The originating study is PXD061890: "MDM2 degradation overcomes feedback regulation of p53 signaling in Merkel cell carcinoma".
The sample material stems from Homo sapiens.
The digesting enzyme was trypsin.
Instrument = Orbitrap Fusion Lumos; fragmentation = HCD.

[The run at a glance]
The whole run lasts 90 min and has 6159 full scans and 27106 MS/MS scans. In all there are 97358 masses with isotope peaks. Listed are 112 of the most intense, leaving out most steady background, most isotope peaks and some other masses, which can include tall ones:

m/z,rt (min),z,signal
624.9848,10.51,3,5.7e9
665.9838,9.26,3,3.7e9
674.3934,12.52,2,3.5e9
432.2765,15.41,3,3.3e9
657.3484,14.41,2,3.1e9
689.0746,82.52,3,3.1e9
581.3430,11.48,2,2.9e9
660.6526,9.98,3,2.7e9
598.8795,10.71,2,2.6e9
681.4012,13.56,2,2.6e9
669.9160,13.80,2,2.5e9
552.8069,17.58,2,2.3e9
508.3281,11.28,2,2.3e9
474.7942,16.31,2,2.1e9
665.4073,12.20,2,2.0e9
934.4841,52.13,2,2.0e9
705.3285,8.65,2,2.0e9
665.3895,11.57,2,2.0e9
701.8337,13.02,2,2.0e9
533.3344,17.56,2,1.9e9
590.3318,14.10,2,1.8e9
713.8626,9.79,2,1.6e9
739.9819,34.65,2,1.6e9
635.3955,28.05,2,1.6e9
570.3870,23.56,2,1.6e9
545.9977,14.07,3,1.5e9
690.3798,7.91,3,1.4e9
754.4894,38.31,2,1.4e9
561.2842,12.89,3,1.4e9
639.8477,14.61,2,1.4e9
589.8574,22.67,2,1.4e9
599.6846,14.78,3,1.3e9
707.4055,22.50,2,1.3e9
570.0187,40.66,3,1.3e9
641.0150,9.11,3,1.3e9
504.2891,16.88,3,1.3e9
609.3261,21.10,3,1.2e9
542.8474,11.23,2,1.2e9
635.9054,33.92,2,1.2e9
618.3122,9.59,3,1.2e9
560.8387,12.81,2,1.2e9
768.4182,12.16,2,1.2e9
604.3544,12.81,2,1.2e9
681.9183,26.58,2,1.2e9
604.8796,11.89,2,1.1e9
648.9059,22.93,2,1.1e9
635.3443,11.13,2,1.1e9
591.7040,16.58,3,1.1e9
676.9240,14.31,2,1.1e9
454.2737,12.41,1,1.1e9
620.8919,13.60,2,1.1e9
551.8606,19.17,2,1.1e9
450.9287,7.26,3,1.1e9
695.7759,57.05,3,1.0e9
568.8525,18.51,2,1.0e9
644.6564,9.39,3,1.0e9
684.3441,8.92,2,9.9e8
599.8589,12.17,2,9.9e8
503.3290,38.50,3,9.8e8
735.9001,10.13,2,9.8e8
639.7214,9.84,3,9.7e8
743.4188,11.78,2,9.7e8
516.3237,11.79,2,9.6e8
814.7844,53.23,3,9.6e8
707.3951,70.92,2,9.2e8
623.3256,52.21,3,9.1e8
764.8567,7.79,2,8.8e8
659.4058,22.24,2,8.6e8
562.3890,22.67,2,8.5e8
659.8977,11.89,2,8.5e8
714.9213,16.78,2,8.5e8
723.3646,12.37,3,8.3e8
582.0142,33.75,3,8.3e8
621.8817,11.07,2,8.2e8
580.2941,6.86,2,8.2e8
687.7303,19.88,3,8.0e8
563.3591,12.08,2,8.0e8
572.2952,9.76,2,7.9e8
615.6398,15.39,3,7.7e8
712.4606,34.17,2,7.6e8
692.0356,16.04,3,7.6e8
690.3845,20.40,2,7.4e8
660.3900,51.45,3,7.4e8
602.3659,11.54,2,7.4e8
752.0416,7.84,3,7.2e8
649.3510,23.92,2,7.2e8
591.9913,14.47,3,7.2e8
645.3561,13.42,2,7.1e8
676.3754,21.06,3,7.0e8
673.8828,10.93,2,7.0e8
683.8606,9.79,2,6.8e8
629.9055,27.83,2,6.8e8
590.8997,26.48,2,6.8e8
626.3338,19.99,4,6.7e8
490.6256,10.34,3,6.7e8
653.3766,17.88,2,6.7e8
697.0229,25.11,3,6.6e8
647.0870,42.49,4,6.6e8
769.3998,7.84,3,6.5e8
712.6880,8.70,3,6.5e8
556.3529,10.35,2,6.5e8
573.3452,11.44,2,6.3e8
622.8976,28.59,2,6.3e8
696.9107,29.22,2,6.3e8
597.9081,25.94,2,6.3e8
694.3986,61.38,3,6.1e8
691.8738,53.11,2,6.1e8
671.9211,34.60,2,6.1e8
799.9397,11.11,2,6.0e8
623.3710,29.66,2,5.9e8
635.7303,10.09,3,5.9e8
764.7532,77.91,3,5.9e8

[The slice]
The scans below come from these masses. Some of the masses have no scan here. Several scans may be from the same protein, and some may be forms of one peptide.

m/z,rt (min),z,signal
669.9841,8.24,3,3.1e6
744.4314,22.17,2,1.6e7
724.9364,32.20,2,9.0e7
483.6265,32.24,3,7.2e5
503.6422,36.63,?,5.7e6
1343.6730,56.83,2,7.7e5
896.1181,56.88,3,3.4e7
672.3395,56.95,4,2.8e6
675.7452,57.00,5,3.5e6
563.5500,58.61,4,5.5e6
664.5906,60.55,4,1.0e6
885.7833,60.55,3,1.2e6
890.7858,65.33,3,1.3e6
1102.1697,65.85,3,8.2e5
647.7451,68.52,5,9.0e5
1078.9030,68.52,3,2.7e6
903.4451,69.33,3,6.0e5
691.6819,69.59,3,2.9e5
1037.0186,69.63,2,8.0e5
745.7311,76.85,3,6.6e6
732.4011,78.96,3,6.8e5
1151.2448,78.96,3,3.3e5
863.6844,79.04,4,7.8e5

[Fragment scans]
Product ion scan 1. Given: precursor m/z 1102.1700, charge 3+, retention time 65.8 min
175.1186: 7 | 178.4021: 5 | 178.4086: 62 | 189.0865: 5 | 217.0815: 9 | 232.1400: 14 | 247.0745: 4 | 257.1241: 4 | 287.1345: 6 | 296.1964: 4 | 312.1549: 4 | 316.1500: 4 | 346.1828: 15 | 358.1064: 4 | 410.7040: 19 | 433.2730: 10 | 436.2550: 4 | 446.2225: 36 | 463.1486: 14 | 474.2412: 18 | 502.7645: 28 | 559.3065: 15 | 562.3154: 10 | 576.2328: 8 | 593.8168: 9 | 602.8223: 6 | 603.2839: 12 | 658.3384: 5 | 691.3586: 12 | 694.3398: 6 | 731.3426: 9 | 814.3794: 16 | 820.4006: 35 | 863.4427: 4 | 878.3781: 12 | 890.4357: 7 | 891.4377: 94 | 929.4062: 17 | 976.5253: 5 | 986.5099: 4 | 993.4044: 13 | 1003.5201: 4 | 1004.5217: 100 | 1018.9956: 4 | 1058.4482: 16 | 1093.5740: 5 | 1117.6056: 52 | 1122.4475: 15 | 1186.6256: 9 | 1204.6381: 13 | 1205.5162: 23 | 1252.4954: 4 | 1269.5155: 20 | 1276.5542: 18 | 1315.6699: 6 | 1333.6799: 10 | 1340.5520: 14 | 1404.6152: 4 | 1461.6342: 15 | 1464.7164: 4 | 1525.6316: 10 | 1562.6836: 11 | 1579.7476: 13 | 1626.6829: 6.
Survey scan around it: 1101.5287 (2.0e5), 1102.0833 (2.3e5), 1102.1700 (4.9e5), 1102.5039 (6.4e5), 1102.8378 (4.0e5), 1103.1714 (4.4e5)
Best hit: [TMTpro]-QEEEALLSEMDVTGQAFEDM[Oxidation]QEQNGR
Posterior probability: 99%
Protein: E3 ubiquitin-protein ligase BRE1B (RNF40, O75150)
Ions assigned: 1004.5217: b6 | 891.4377: b5 | 1117.6056: b7 | 820.4006: b4 | 1205.5162: y10-64 | 1269.5155: y10 | 1276.5542: y11-64 | 474.2412: y4 | 929.4062: y8-64 | 1058.4482: y9-64 | 814.3794: y7-64 | 346.1828: y3 | 1461.6342: y13-64 | 1122.4475: y9 | 232.1400: y2 | 463.1486: int. SEMD | 1340.5520: y11 | 1204.6381: b8 | 1579.7476: b11 | 993.4044: y8 | 691.3586: b3 | 603.2839: y5 | 878.3781: y7 | 1562.6836: y14-64 | 433.2730: b1 | 562.3154: b2 | 1525.6316: y13 | 1333.6799: b9 | 217.0815: int. SE | 731.3426: y6 | 1186.6256: b8-18 | 175.1186: y1 | 1626.6829: y14 | 1315.6699: b9-18 | 287.1345: int. TGQ | 189.0865: int. SE-28 | 976.5253: a6 | 1404.6152: y12-64 | 863.4427: a5 | 316.1500: int. DVT | 1464.7164: b10 | 986.5099: b6-18 | 257.1241: int. GQA | 247.0745: int. MD | 1252.4954: y10-17

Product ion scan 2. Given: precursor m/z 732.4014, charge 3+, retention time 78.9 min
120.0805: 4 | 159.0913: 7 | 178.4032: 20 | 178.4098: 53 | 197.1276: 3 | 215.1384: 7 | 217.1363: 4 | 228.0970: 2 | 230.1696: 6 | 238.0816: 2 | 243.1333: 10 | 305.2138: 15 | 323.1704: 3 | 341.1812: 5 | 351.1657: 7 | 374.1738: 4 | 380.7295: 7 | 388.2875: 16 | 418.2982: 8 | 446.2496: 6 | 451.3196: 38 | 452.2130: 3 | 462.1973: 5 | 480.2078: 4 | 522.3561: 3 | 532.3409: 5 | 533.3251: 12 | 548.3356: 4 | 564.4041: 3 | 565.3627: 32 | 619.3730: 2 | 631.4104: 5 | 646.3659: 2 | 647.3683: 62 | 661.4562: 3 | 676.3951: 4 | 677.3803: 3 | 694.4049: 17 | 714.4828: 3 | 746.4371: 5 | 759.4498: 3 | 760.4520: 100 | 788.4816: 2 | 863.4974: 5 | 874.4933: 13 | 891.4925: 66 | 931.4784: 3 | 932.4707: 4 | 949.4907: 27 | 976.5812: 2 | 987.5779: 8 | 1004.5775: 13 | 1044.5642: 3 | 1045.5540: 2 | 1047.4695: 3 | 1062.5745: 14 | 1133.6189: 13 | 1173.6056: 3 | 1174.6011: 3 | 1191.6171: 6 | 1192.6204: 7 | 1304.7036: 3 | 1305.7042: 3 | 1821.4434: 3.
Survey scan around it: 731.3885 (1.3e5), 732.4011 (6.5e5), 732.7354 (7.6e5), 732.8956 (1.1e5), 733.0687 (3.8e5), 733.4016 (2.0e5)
Best hit: [TMTpro]-LDNLMLELDGT[Dehydrated]ENK[TMTpro]
Posterior probability: 55%
Not ruled out: [TMTpro]-LDNLMLELD[Dehydrated]GTENK[TMTpro] (30%)
Localization is not certain.
Protein: Gamma-enolase (ENO2, P09104)
Ions assigned (first sequence): 760.4520: b4 | 891.4925: b5 | 647.3683: b3 | 451.3196: y1 | 565.3627: y2 | 949.4907: y6 | 694.4049: y3 | 305.2138: tag ion | 1062.5745: y7 | 1133.6189: b7 | 1004.5775: b6 | 533.3251: b2 | 243.1333: int. LE | 418.2982: b1 | 215.1384: int. LE-28 | 1192.6204: y8 isotope | 1191.6171: y8 | 863.4974: a5 | 548.3356: y2-17 | 932.4707: y6-17 | 676.3951: y3-18 | 374.1738: int. MLE | 1174.6011: y8-17 | 1305.7042: y9 isotope | 931.4784: y6-18 | 1304.7036: y9 | 1173.6056: y8-18 | 1044.5642: y7-18 | 677.3803: y3-17 | 1045.5540: y7-17 | 619.3730: a3 | 976.5812: a6

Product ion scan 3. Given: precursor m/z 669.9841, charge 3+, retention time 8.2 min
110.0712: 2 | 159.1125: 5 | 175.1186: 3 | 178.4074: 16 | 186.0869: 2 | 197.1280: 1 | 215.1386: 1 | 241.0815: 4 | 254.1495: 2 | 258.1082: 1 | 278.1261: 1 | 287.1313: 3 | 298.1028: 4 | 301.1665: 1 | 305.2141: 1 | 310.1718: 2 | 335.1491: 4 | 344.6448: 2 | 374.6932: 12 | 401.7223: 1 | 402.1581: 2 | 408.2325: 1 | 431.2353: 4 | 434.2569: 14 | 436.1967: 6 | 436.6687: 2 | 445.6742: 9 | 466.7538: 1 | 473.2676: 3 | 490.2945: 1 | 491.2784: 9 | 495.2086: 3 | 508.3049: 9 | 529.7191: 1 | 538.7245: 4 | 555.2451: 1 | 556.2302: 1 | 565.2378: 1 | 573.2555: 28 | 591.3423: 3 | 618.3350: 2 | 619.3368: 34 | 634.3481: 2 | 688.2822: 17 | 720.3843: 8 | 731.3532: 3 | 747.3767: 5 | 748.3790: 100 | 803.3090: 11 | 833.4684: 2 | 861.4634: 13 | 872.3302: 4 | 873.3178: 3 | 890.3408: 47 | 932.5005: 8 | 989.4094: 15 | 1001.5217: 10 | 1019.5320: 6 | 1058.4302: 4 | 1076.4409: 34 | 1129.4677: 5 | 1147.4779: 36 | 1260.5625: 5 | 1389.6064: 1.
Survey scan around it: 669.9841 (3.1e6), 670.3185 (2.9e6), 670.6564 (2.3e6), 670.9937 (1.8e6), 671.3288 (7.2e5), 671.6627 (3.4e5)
Best hit: [TMTpro]-EGQEIASVSDDHTC[Carbamidomethyl]R
Posterior probability: 99%
Protein: Nucleoporin Nup37 (NUP37, Q8NFH4)
Ions assigned: 748.3790: b4 | 890.3408: y7 | 1147.4779: y10 | 619.3368: b3 | 1076.4409: y9 | 573.2555: y4 | 688.2822: y5 | 989.4094: y8 | 434.2569: b1 | 861.4634: b5 | 803.3090: y6 | 1001.5217: b7-18 | 445.6742: y7^2 | 491.2784: b2 | 720.3843: a4 | 932.5005: b6 | 1019.5320: b7 | 436.1967: y3 | 1129.4677: y10-18 | 1260.5625: y11 | 538.7245: y9^2 | 1058.4302: y9-18 | 872.3302: y7-18 | 335.1491: y2 | 495.2086: y8^2 | 473.2676: b2-18 | 175.1186: y1 | 591.3423: a3 | 873.3178: y7-17 | 287.1313: y4^2 | 731.3532: b4-17 | 833.4684: a5 | 344.6448: y5^2 | 186.0869: int. GQ | 436.6687: y7-18^2 | 110.0712: immonium H | 402.1581: y6^2 | 556.2302: y4-17 | 555.2451: y4-18 | 529.7191: y9-18^2 | 565.2378: y10-18^2 | 278.1261: y4-18^2 | 305.2141: tag ion | 1389.6064: y12 | 258.1082: int. QE

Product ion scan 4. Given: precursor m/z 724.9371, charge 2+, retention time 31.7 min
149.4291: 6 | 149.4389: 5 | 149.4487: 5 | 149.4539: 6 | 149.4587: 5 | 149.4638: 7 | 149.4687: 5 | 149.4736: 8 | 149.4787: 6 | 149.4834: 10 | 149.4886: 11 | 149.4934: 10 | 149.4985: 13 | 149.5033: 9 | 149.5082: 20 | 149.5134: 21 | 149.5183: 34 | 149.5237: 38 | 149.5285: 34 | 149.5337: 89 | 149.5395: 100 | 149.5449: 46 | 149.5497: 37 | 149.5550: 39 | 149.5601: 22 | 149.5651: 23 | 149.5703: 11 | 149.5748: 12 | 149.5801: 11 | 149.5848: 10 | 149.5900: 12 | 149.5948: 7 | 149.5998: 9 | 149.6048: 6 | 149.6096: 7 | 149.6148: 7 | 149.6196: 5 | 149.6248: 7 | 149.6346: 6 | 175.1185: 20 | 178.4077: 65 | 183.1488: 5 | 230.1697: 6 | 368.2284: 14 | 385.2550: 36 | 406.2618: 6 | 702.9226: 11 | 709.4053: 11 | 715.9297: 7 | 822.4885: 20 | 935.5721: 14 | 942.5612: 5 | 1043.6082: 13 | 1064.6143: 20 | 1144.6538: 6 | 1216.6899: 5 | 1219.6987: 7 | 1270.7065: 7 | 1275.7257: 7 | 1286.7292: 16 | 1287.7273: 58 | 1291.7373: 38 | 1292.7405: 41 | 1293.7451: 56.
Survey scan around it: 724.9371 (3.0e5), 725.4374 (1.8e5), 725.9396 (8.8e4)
Best hit: [TMTpro]-TTTTLIEPIR
Posterior probability: 90%
Protein: E3 ubiquitin-protein ligase BRE1B (RNF40, O75150)
Ions assigned: 385.2550: y3 | 1064.6143: b7 | 822.4885: b5 | 175.1185: y1 | 935.5721: b6 | 368.2284: y3-17 | 1043.6082: y9 | 709.4053: b4 | 715.9297: precursor-18^2 | 406.2618: b1 | 942.5612: y8

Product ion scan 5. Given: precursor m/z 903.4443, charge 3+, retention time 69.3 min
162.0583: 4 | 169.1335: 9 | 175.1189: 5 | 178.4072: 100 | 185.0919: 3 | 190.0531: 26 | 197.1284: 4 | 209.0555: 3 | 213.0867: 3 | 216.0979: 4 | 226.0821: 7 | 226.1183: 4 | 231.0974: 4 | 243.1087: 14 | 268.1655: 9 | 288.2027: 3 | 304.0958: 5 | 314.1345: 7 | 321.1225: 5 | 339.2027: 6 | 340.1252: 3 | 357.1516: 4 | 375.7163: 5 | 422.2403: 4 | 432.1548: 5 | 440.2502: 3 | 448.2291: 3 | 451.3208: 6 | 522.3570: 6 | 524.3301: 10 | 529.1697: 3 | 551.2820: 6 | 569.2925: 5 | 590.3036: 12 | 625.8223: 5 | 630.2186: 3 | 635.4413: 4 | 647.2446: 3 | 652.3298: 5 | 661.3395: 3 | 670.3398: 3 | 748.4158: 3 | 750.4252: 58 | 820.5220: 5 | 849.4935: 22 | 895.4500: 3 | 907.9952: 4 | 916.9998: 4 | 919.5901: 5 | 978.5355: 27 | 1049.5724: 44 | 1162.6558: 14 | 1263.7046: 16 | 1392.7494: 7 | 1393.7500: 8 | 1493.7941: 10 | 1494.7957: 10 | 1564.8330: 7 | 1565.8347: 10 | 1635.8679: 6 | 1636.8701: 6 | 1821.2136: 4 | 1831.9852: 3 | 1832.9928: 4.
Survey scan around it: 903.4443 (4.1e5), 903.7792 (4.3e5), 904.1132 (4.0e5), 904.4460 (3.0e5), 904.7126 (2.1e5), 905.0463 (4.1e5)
Best hit: [Acetyl]-M[Oxidation]NQNTTEPVAATETLAEVPEHVLR
Posterior probability: 99%
Protein: PR domain zinc finger protein 2 (PRDM2, Q13029)
Ions assigned: 750.4252: y6 | 1049.5724: y9 | 978.5355: y8 | 190.0531: b1 | 849.4935: y7 | 1263.7046: y11 | 243.1087: int. NQ | 1162.6558: y10 | 1494.7957: y13 isotope | 524.3301: y4 | 1565.8347: y14 isotope | 1493.7941: y13 | 268.1655: int. PVA | 169.1335: int. PV-28 | 1393.7500: y12 isotope | 1564.8330: y14 | 1392.7494: y12 | 1636.8701: y15 isotope | 339.2027: int. PVAA | 1635.8679: y15 | 375.7163: y6^2 | 304.0958: b2 | 175.1189: y1 | 569.2925: int. PVAATE | 432.1548: b3 | 1832.9928: y17 isotope | 357.1516: int. NQN | 162.0583: a1 | 197.1284: int. PV | 216.0979: int. NT | 231.0974: int. TE | 529.1697: b4-17 | 440.2502: int. PVAAT | 647.2446: b5 | 288.2027: y2 | 1831.9852: y17 | 630.2186: b5-17 | 213.0867: int. TE-18

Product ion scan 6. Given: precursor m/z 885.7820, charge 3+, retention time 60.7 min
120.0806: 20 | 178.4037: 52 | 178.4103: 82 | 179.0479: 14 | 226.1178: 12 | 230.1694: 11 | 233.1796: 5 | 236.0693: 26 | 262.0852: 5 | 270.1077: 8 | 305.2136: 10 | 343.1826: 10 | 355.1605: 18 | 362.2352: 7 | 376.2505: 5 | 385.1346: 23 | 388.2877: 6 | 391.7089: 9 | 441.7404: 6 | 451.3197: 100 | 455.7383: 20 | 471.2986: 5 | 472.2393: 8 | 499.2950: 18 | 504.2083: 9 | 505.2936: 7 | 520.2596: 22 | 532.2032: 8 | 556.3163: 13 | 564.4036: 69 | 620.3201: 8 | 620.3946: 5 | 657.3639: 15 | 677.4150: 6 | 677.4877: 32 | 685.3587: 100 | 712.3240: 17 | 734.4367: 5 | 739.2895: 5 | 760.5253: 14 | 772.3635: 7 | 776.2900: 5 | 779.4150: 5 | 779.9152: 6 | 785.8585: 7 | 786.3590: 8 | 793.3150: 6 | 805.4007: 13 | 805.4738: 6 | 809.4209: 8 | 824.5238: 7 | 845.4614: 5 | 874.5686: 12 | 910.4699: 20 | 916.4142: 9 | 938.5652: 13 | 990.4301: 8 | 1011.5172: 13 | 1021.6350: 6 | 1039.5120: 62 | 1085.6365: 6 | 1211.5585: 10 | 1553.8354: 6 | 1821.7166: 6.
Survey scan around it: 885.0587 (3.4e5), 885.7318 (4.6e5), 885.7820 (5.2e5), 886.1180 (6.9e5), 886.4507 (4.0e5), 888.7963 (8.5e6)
Best hit: [TMTpro]-GHGEPQEPGDDFFNM[Oxidation]LIK[TMTpro]
Posterior probability: 99%
Protein: G-protein-signaling modulator 1 (GPSM1, Q86YR5)
Ions assigned: 451.3197: y1 | 685.3587: b4 | 564.4036: y2 | 1039.5120: b7 | 677.4877: y3 | 385.1346: int. PGDD | 520.2596: b7^2 | 120.0806: immonium F | 910.4699: b6 | 455.7383: b6^2 | 355.1605: int. EPQ | 499.2950: b2 | 712.3240: b11^2 | 657.3639: a4 | 760.5253: y4-64 | 556.3163: b3 | 938.5652: y5 | 1011.5172: a7 | 226.1178: int. PQ | 874.5686: y5-64 | 343.1826: b4^2 | 305.2136: tag ion | 391.7089: b5^2 | 916.4142: b14^2 | 270.1077: int. PGD | 532.2032: int. PGDDF | 786.3590: b12^2 isotope | 362.2352: b1 | 785.8585: b12^2 | 824.5238: y4 | 1021.6350: y6-64 | 1085.6365: y6 | 471.2986: a2 | 262.0852: int. NM[Oxidation]

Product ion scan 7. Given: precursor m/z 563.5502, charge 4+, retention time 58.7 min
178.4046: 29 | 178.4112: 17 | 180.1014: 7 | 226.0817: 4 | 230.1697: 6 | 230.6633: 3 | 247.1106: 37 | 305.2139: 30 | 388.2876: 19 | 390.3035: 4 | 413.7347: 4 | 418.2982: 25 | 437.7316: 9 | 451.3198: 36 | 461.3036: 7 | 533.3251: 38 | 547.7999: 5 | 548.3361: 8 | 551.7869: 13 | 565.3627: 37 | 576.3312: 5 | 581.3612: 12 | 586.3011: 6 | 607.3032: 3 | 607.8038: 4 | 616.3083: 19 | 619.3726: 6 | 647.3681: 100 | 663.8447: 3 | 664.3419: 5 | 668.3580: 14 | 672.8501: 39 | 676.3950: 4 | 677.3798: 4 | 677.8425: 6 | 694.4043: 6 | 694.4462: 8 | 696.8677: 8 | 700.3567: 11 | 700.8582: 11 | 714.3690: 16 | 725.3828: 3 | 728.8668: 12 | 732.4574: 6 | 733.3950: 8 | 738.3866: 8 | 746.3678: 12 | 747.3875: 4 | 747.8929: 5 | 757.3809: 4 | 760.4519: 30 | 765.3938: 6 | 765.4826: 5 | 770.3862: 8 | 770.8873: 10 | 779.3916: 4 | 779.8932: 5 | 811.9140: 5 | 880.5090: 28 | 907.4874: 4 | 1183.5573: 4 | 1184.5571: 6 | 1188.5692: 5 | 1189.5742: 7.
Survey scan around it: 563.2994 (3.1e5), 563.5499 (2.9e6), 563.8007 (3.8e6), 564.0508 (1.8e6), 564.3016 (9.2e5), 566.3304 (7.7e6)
Best hit: none found

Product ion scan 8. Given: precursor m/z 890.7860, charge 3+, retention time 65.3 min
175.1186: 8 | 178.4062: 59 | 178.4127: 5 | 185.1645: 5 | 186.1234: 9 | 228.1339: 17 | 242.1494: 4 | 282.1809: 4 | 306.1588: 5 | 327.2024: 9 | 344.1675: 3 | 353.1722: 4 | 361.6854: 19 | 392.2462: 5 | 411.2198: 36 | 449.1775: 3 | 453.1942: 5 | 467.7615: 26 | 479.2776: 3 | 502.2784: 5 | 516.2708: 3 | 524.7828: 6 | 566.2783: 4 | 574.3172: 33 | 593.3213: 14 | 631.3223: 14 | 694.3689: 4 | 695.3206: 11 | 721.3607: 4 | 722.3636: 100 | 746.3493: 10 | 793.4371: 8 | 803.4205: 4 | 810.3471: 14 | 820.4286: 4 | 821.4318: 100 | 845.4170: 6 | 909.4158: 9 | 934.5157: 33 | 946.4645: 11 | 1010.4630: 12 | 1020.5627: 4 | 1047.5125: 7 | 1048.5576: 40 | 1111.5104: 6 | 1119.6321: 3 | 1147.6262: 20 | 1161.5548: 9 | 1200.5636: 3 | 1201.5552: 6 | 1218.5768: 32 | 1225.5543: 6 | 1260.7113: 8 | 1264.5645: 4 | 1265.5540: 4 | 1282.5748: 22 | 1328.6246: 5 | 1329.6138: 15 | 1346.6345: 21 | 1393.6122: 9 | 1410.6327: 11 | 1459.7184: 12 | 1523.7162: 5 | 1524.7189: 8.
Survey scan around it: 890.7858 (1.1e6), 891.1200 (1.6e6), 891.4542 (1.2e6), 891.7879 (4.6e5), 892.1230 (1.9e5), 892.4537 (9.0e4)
Best hit: [TMTpro]-SSNEVLNVIQGNTTVDELM[Oxidation]MR
Posterior probability: 95%
Not ruled out: [TMTpro]-SSNEVLNVIQGNTTVDELMM[Oxidation]R (5%)
Localization is not certain.
Protein: FAS-associated factor 1 (FAF1, Q9UNN5)
Ions assigned (first sequence): 821.4318: b5 | 722.3636: b4 | 1048.5576: b7 | 934.5157: b6 | 1218.5768: y11-64 | 1282.5748: y11 | 1346.6345: y12-64 | 1147.6262: b8 | 228.1339: int. LN | 593.3213: b3 | 810.3471: y6 | 631.3223: y5-64 | 1459.7184: y13-64 | 1010.4630: y8 | 1410.6327: y12 | 695.3206: y5 | 946.4645: y8-64 | 746.3493: y6-64 | 327.2024: int. VLN | 909.4158: y7 | 1161.5548: y10-64 | 1393.6122: y12-17 | 1260.7113: b9 | 175.1186: y1 | 1524.7189: y13 isotope | 793.4371: a5 | 1047.5125: y9-64 | 1111.5104: y9 | 845.4170: y7-64 | 1225.5543: y10 | 306.1588: y2 | 1523.7162: y13 | 392.2462: b1 | 502.2784: y4-64 | 453.1942: y3 | 566.2783: y4 | 694.3689: a4 | 242.1494: int. IQ | 1265.5540: y11-17 | 1020.5627: a7 | 1264.5645: y11-18 | 803.4205: b5-18 | 1119.6321: a8 | 479.2776: b2

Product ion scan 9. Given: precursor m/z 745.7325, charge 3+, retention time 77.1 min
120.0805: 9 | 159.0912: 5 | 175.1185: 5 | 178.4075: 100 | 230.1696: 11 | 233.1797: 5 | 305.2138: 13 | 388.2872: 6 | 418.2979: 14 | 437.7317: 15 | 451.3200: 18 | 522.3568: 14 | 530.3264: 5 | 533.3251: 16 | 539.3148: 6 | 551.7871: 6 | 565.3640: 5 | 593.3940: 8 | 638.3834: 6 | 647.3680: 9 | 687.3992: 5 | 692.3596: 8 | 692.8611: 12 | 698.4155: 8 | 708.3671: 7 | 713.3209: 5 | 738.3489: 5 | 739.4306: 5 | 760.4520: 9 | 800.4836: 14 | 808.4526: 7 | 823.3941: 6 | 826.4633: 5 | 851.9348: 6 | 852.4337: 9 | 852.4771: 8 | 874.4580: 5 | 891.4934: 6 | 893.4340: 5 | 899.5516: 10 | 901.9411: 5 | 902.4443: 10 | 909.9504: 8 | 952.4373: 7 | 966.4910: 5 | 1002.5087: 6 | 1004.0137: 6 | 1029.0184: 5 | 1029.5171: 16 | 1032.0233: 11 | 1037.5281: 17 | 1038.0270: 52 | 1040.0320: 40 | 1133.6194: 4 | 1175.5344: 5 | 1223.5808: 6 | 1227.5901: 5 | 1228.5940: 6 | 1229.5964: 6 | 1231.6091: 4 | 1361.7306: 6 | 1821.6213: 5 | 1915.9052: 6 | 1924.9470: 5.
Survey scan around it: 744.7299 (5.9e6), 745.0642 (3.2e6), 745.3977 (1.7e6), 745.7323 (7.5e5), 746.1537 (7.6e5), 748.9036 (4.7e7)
Best hit: [TMTpro]-LDNLMLELDGTENK[TMTpro] with a sodium ion in place of a proton (+21.982 Da); the site is not settled
Posterior probability: 90%
Protein: Gamma-enolase (ENO2, P09104)
Ions assigned: 451.3200: y1 | 533.3251: b2 | 418.2979: b1 | 305.2138: tag ion | 647.3680: b3 | 760.4520: b4 | 852.4337: y12^2 isotope | 852.4771: y5 | 891.4934: b5 | 851.9348: y12^2 | 551.7871: y7^2 | 874.4580: b5-17 | 565.3640: y2 | 1231.6091: y8 | 1133.6194: b7

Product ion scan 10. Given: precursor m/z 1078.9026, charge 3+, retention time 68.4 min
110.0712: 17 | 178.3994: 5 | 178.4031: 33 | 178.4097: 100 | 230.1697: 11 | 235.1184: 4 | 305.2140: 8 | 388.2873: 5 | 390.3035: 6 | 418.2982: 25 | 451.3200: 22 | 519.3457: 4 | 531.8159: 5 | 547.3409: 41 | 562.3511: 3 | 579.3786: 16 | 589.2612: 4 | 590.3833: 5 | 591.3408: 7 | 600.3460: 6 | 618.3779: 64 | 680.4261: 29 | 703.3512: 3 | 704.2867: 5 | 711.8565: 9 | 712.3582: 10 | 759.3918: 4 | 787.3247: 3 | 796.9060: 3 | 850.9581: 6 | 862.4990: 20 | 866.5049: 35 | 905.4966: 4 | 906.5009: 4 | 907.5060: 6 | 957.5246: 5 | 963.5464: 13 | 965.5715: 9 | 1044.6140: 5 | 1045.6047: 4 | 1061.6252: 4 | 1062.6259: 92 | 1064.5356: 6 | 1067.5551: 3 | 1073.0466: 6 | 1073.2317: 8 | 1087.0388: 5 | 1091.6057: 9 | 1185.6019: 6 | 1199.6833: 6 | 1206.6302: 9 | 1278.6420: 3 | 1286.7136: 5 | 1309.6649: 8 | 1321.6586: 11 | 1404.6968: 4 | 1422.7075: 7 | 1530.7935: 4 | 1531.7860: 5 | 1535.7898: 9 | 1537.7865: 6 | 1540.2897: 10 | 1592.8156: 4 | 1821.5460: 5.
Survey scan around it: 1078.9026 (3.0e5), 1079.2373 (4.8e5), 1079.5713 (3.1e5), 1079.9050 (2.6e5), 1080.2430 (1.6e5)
Best hit: [TMTpro]-LEAPFTQDDTLGLENSHPVWTQK[TMTpro]
Posterior probability: 99%
Protein: Transforming acidic coiled-coil-containing protein 3 (TACC3, Q9Y6A5)
Ions assigned: 1062.6259: y6 | 618.3779: b3 | 547.3409: b2 | 866.5049: y4 | 680.4261: y3 | 418.2982: b1 | 451.3200: y1 | 862.4990: b5 | 110.0712: immonium H | 579.3786: y2 | 963.5464: b6 | 1321.6586: b9 | 965.5715: y5 | 1091.6057: b7 | 1206.6302: b8 | 1535.7898: b11 | 305.2140: tag ion | 1073.2317: precursor-17^3 | 591.3408: y7-18^2 | 1422.7075: b10 | 1199.6833: y7 | 390.3035: a1 | 600.3460: y7^2 | 590.3833: a3 | 1087.0388: b17^2 | 1286.7136: y8 | 1044.6140: y6-18 | 957.5246: y14^2 | 704.2867: int. PFTQDD | 531.8159: y6^2 | 1045.6047: y6-17 | 235.1184: int. HP | 519.3457: a2 | 1592.8156: b12 | 1404.6968: b10-18 | 589.2612: int. PFTQD | 562.3511: y2-17

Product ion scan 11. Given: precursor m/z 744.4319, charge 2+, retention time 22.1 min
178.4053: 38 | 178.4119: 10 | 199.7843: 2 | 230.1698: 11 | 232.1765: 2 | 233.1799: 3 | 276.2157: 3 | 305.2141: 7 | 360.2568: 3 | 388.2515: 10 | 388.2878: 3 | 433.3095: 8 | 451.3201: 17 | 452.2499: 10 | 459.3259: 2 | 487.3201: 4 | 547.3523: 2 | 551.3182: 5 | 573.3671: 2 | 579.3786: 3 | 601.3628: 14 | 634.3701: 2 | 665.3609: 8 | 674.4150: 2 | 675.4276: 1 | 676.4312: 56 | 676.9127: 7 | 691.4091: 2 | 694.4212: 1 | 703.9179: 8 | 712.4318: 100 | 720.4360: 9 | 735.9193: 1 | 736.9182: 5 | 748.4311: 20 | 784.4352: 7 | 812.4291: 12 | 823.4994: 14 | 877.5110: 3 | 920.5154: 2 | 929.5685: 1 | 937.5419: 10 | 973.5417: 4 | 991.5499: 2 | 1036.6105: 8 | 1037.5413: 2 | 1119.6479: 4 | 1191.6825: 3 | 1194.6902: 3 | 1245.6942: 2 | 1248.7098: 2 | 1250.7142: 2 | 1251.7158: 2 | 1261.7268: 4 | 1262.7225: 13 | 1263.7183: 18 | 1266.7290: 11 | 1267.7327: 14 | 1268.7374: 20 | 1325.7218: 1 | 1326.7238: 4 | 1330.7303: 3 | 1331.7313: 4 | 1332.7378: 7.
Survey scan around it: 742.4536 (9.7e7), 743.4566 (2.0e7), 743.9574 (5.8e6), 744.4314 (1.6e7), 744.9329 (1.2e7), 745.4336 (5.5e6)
Best hit: [TMTpro]-M[Oxidation]VNFPQK[TMTpro]
Posterior probability: 99%
Protein: Protein YIPF3 (YIPF3, Q9GZM5)
Ions assigned: 712.4318: precursor-64^2 | 676.4312: y3 | 748.4311: b4-64 | 451.3201: y1 | 601.3628: b3-64 | 823.4994: y4 | 812.4291: b4 | 937.5419: y5 | 452.2499: b1 | 665.3609: b3 | 433.3095: y1-18 | 1036.6105: y6 | 305.2141: tag ion | 784.4352: a4 | 551.3182: b2 | 487.3201: b2-64 | 973.5417: b6-64 | 579.3786: y2 | 920.5154: y5-17 | 1037.5413: b6 | 735.9193: precursor-17^2

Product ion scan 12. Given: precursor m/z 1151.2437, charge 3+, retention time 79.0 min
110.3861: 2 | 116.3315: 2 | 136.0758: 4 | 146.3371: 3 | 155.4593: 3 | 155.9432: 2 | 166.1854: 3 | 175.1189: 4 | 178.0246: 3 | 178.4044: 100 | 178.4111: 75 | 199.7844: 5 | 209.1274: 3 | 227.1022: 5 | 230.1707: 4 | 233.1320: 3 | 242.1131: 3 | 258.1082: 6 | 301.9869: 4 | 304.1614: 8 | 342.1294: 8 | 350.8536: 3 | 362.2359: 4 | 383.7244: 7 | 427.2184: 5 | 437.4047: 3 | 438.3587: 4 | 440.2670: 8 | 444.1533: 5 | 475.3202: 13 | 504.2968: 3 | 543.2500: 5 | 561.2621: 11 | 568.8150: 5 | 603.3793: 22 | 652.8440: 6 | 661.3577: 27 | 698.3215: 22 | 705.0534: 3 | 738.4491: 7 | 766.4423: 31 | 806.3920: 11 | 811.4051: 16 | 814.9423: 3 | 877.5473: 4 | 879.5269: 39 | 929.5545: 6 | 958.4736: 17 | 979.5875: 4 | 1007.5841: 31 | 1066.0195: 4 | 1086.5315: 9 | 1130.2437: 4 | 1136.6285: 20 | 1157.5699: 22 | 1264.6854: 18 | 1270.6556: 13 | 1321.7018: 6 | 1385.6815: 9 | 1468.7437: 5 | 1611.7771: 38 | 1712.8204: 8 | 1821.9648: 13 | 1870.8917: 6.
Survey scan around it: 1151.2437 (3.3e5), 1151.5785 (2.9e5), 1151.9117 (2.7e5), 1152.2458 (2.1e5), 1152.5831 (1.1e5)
Best hit: [TMTpro]-GIQYLQEQGM[Oxidation]LGTTPEDIAQFLHQEER
Posterior probability: 99%
Protein: Brefeldin A-inhibited guanine nucleotide-exchange protein 1 (ARFGEF1, Q9Y6D6)
Ions assigned: 879.5269: b5 | 1611.7771: y13 | 766.4423: b4 | 1007.5841: b6 | 1157.5699: y9 | 603.3793: b3 | 698.3215: y5 | 1136.6285: b7 | 1264.6854: b8 | 958.4736: y7 | 811.4051: y6 | 1270.6556: y10 | 475.3202: b2 | 806.3920: y13^2 | 561.2621: y4 | 1086.5315: y8 | 1385.6815: y11 | 304.1614: y2 | 1712.8204: y14 | 342.1294: int. PED | 738.4491: a4 | 1870.8917: y16 | 1321.7018: b9 | 258.1082: int. QE | 227.1022: int. PE | 543.2500: y4-18 | 1468.7437: b10 | 175.1189: y1 | 136.0758: immonium Y | 362.2359: b1 | 1066.0195: y18^2 | 979.5875: a6

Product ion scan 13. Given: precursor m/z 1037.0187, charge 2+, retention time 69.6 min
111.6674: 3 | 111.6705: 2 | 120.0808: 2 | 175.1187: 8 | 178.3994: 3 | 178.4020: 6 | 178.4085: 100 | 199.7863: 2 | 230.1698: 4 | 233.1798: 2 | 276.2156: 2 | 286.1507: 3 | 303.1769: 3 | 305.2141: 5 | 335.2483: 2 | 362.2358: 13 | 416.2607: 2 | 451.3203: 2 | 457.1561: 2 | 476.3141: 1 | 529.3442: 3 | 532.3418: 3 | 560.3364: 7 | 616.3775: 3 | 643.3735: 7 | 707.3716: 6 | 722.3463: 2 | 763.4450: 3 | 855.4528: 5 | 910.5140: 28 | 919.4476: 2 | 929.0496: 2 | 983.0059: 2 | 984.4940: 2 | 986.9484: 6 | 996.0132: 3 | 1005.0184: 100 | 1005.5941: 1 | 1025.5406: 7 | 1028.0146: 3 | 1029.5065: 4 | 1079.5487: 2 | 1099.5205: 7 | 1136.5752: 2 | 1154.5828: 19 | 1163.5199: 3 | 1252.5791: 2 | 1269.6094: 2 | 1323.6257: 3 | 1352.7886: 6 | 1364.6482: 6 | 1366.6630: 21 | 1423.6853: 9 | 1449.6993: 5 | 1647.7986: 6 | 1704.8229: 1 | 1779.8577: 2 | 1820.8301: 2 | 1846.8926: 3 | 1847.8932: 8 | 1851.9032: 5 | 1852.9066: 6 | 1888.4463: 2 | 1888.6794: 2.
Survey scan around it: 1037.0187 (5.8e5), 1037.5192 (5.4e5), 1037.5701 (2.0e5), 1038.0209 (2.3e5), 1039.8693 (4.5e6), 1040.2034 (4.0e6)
Best hit: [TMTpro]-GPTM[Oxidation]PDEDFFSLIQR
Posterior probability: 99%
Protein: G-protein-signaling modulator 1 (GPSM1, Q86YR5)
Ions assigned: 1005.0184: precursor-64^2 | 910.5140: y7 | 1366.6630: y11 | 1154.5828: y9 | 362.2358: b1 | 175.1187: y1 | 560.3364: b3 | 1025.5406: y8 | 1099.5205: b8-64 | 643.3735: b4-64 | 707.3716: b4 | 1647.7986: y14-64 | 305.2141: tag ion | 1449.6993: y12-64 | 855.4528: b6-64 | 286.1507: y2-17 | 532.3418: a3 | 1028.0146: precursor-18^2 | 1163.5199: b8 | 529.3442: y4 | 616.3775: y5 | 763.4450: y6 | 303.1769: y2 | 416.2607: y3 | 457.1561: int. PDED | 120.0808: immonium F | 1269.6094: y10 | 919.4476: b6 | 984.4940: b7-64 | 1136.5752: y9-18 | 1252.5791: y10-17

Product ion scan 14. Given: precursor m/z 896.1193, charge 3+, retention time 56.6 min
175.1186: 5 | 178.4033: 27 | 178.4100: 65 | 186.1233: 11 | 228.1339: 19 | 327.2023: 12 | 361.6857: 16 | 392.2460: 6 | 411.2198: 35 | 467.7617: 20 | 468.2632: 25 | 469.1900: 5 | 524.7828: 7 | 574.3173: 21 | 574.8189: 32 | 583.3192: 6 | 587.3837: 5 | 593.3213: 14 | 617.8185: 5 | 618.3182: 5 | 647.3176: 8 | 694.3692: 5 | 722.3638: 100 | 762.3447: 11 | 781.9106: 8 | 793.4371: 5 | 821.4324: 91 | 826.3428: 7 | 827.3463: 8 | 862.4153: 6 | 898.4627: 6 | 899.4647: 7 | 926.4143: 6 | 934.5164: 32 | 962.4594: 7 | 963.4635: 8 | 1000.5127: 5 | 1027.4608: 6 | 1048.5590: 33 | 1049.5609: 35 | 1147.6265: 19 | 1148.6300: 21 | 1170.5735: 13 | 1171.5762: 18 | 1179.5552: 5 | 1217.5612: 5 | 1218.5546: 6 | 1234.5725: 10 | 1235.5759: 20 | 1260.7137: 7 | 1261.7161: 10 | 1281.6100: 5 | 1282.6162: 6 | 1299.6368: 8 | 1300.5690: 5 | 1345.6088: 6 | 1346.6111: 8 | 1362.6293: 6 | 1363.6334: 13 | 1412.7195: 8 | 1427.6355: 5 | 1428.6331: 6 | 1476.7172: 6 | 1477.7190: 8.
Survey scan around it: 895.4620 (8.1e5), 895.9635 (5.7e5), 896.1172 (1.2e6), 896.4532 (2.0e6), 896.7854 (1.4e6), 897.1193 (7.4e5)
Against scan 8, this peptide measures about 16.00 Da heavier. Shared peaks include scan 8's b3, b4, b5, b6, b7, b8, b9 and y1. Moved by the same mass: scan 8's y3 to 469.1900, y6 to 826.3428.
Best hit: [TMTpro]-SSNEVLNVIQGNTTVDELM[Oxidation]M[Oxidation]R
Posterior probability: 99%
Protein: FAS-associated factor 1 (FAF1, Q9UNN5)
Ions assigned: 722.3638: b4 | 821.4324: b5 | 1049.5609: b7 isotope | 1048.5590: b7 | 934.5164: b6 | 1148.6300: b8 isotope | 1147.6265: b8 | 593.3213: b3 | 327.2023: int. VLN | 762.3447: y6-64 | 1234.5725: y11-64 | 647.3176: y5-64 | 963.4635: y8-64 isotope | 826.3428: y6 | 962.4594: y8-64 | 1260.7137: b9 | 1362.6293: y12-64 | 392.2460: b1 | 469.1900: y3 | 694.3692: a4 | 175.1186: y1 | 793.4371: a5

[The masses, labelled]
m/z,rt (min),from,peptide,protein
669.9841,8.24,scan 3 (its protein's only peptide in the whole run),[TMTpro]-EGQEIASVSDDHTC[Carbamidomethyl]R,NUP37 (rests on one peptide)
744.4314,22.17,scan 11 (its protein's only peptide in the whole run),[TMTpro]-M[Oxidation]VNFPQK[TMTpro],YIPF3 (rests on one peptide)
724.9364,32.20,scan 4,[TMTpro]-TTTTLIEPIR,RNF40
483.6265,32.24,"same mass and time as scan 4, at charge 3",[TMTpro]-TTTTLIEPIR,RNF40
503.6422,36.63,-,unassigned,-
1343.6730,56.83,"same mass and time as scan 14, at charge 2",[TMTpro]-SSNEVLNVIQGNTTVDELM[Oxidation]M[Oxidation]R,FAF1
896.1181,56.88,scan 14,[TMTpro]-SSNEVLNVIQGNTTVDELM[Oxidation]M[Oxidation]R,FAF1
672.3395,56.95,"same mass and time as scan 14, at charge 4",[TMTpro]-SSNEVLNVIQGNTTVDELM[Oxidation]M[Oxidation]R,FAF1
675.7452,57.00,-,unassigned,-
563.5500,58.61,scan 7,unassigned,-
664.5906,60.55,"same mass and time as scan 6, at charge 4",[TMTpro]-GHGEPQEPGDDFFNM[Oxidation]LIK[TMTpro],GPSM1
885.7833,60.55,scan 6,[TMTpro]-GHGEPQEPGDDFFNM[Oxidation]LIK[TMTpro],GPSM1
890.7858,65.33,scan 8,[TMTpro]-SSNEVLNVIQGNTTVDELM[Oxidation]MR (site uncertain),FAF1
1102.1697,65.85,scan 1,[TMTpro]-QEEEALLSEMDVTGQAFEDM[Oxidation]QEQNGR,RNF40
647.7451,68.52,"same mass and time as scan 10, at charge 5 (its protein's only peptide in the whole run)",[TMTpro]-LEAPFTQDDTLGLENSHPVWTQK[TMTpro],TACC3 (rests on one peptide)
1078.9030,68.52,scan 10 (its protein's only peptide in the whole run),[TMTpro]-LEAPFTQDDTLGLENSHPVWTQK[TMTpro],TACC3 (rests on one peptide)
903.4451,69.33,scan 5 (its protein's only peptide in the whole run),[Acetyl]-M[Oxidation]NQNTTEPVAATETLAEVPEHVLR,PRDM2 (rests on one peptide)
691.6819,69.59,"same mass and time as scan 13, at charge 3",[TMTpro]-GPTM[Oxidation]PDEDFFSLIQR,GPSM1
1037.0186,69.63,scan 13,[TMTpro]-GPTM[Oxidation]PDEDFFSLIQR,GPSM1
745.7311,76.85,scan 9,[TMTpro]-LDNLMLELDGTENK[TMTpro] with a sodium ion in place of a proton (+21.982 Da); the site is not settled,ENO2
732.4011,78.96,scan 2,[TMTpro]-LDNLMLELDGT[Dehydrated]ENK[TMTpro] (site uncertain),ENO2
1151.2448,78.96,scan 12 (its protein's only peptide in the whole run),[TMTpro]-GIQYLQEQGM[Oxidation]LGTTPEDIAQFLHQEER,ARFGEF1 (rests on one peptide)
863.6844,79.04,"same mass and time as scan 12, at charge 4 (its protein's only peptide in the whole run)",[TMTpro]-GIQYLQEQGM[Oxidation]LGTTPEDIAQFLHQEER,ARFGEF1 (rests on one peptide)

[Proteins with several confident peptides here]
- Scans 1 and 4: 2 peptides of E3 ubiquitin-protein ligase BRE1B (RNF40, O75150). These scans cover residues 28-37 and 749-774 of its 1001 residues.
- Scans 6 and 13: 2 peptides of G-protein-signaling modulator 1 (GPSM1, Q86YR5). These scans cover residues 588-605 and 625-639 of its 675 residues.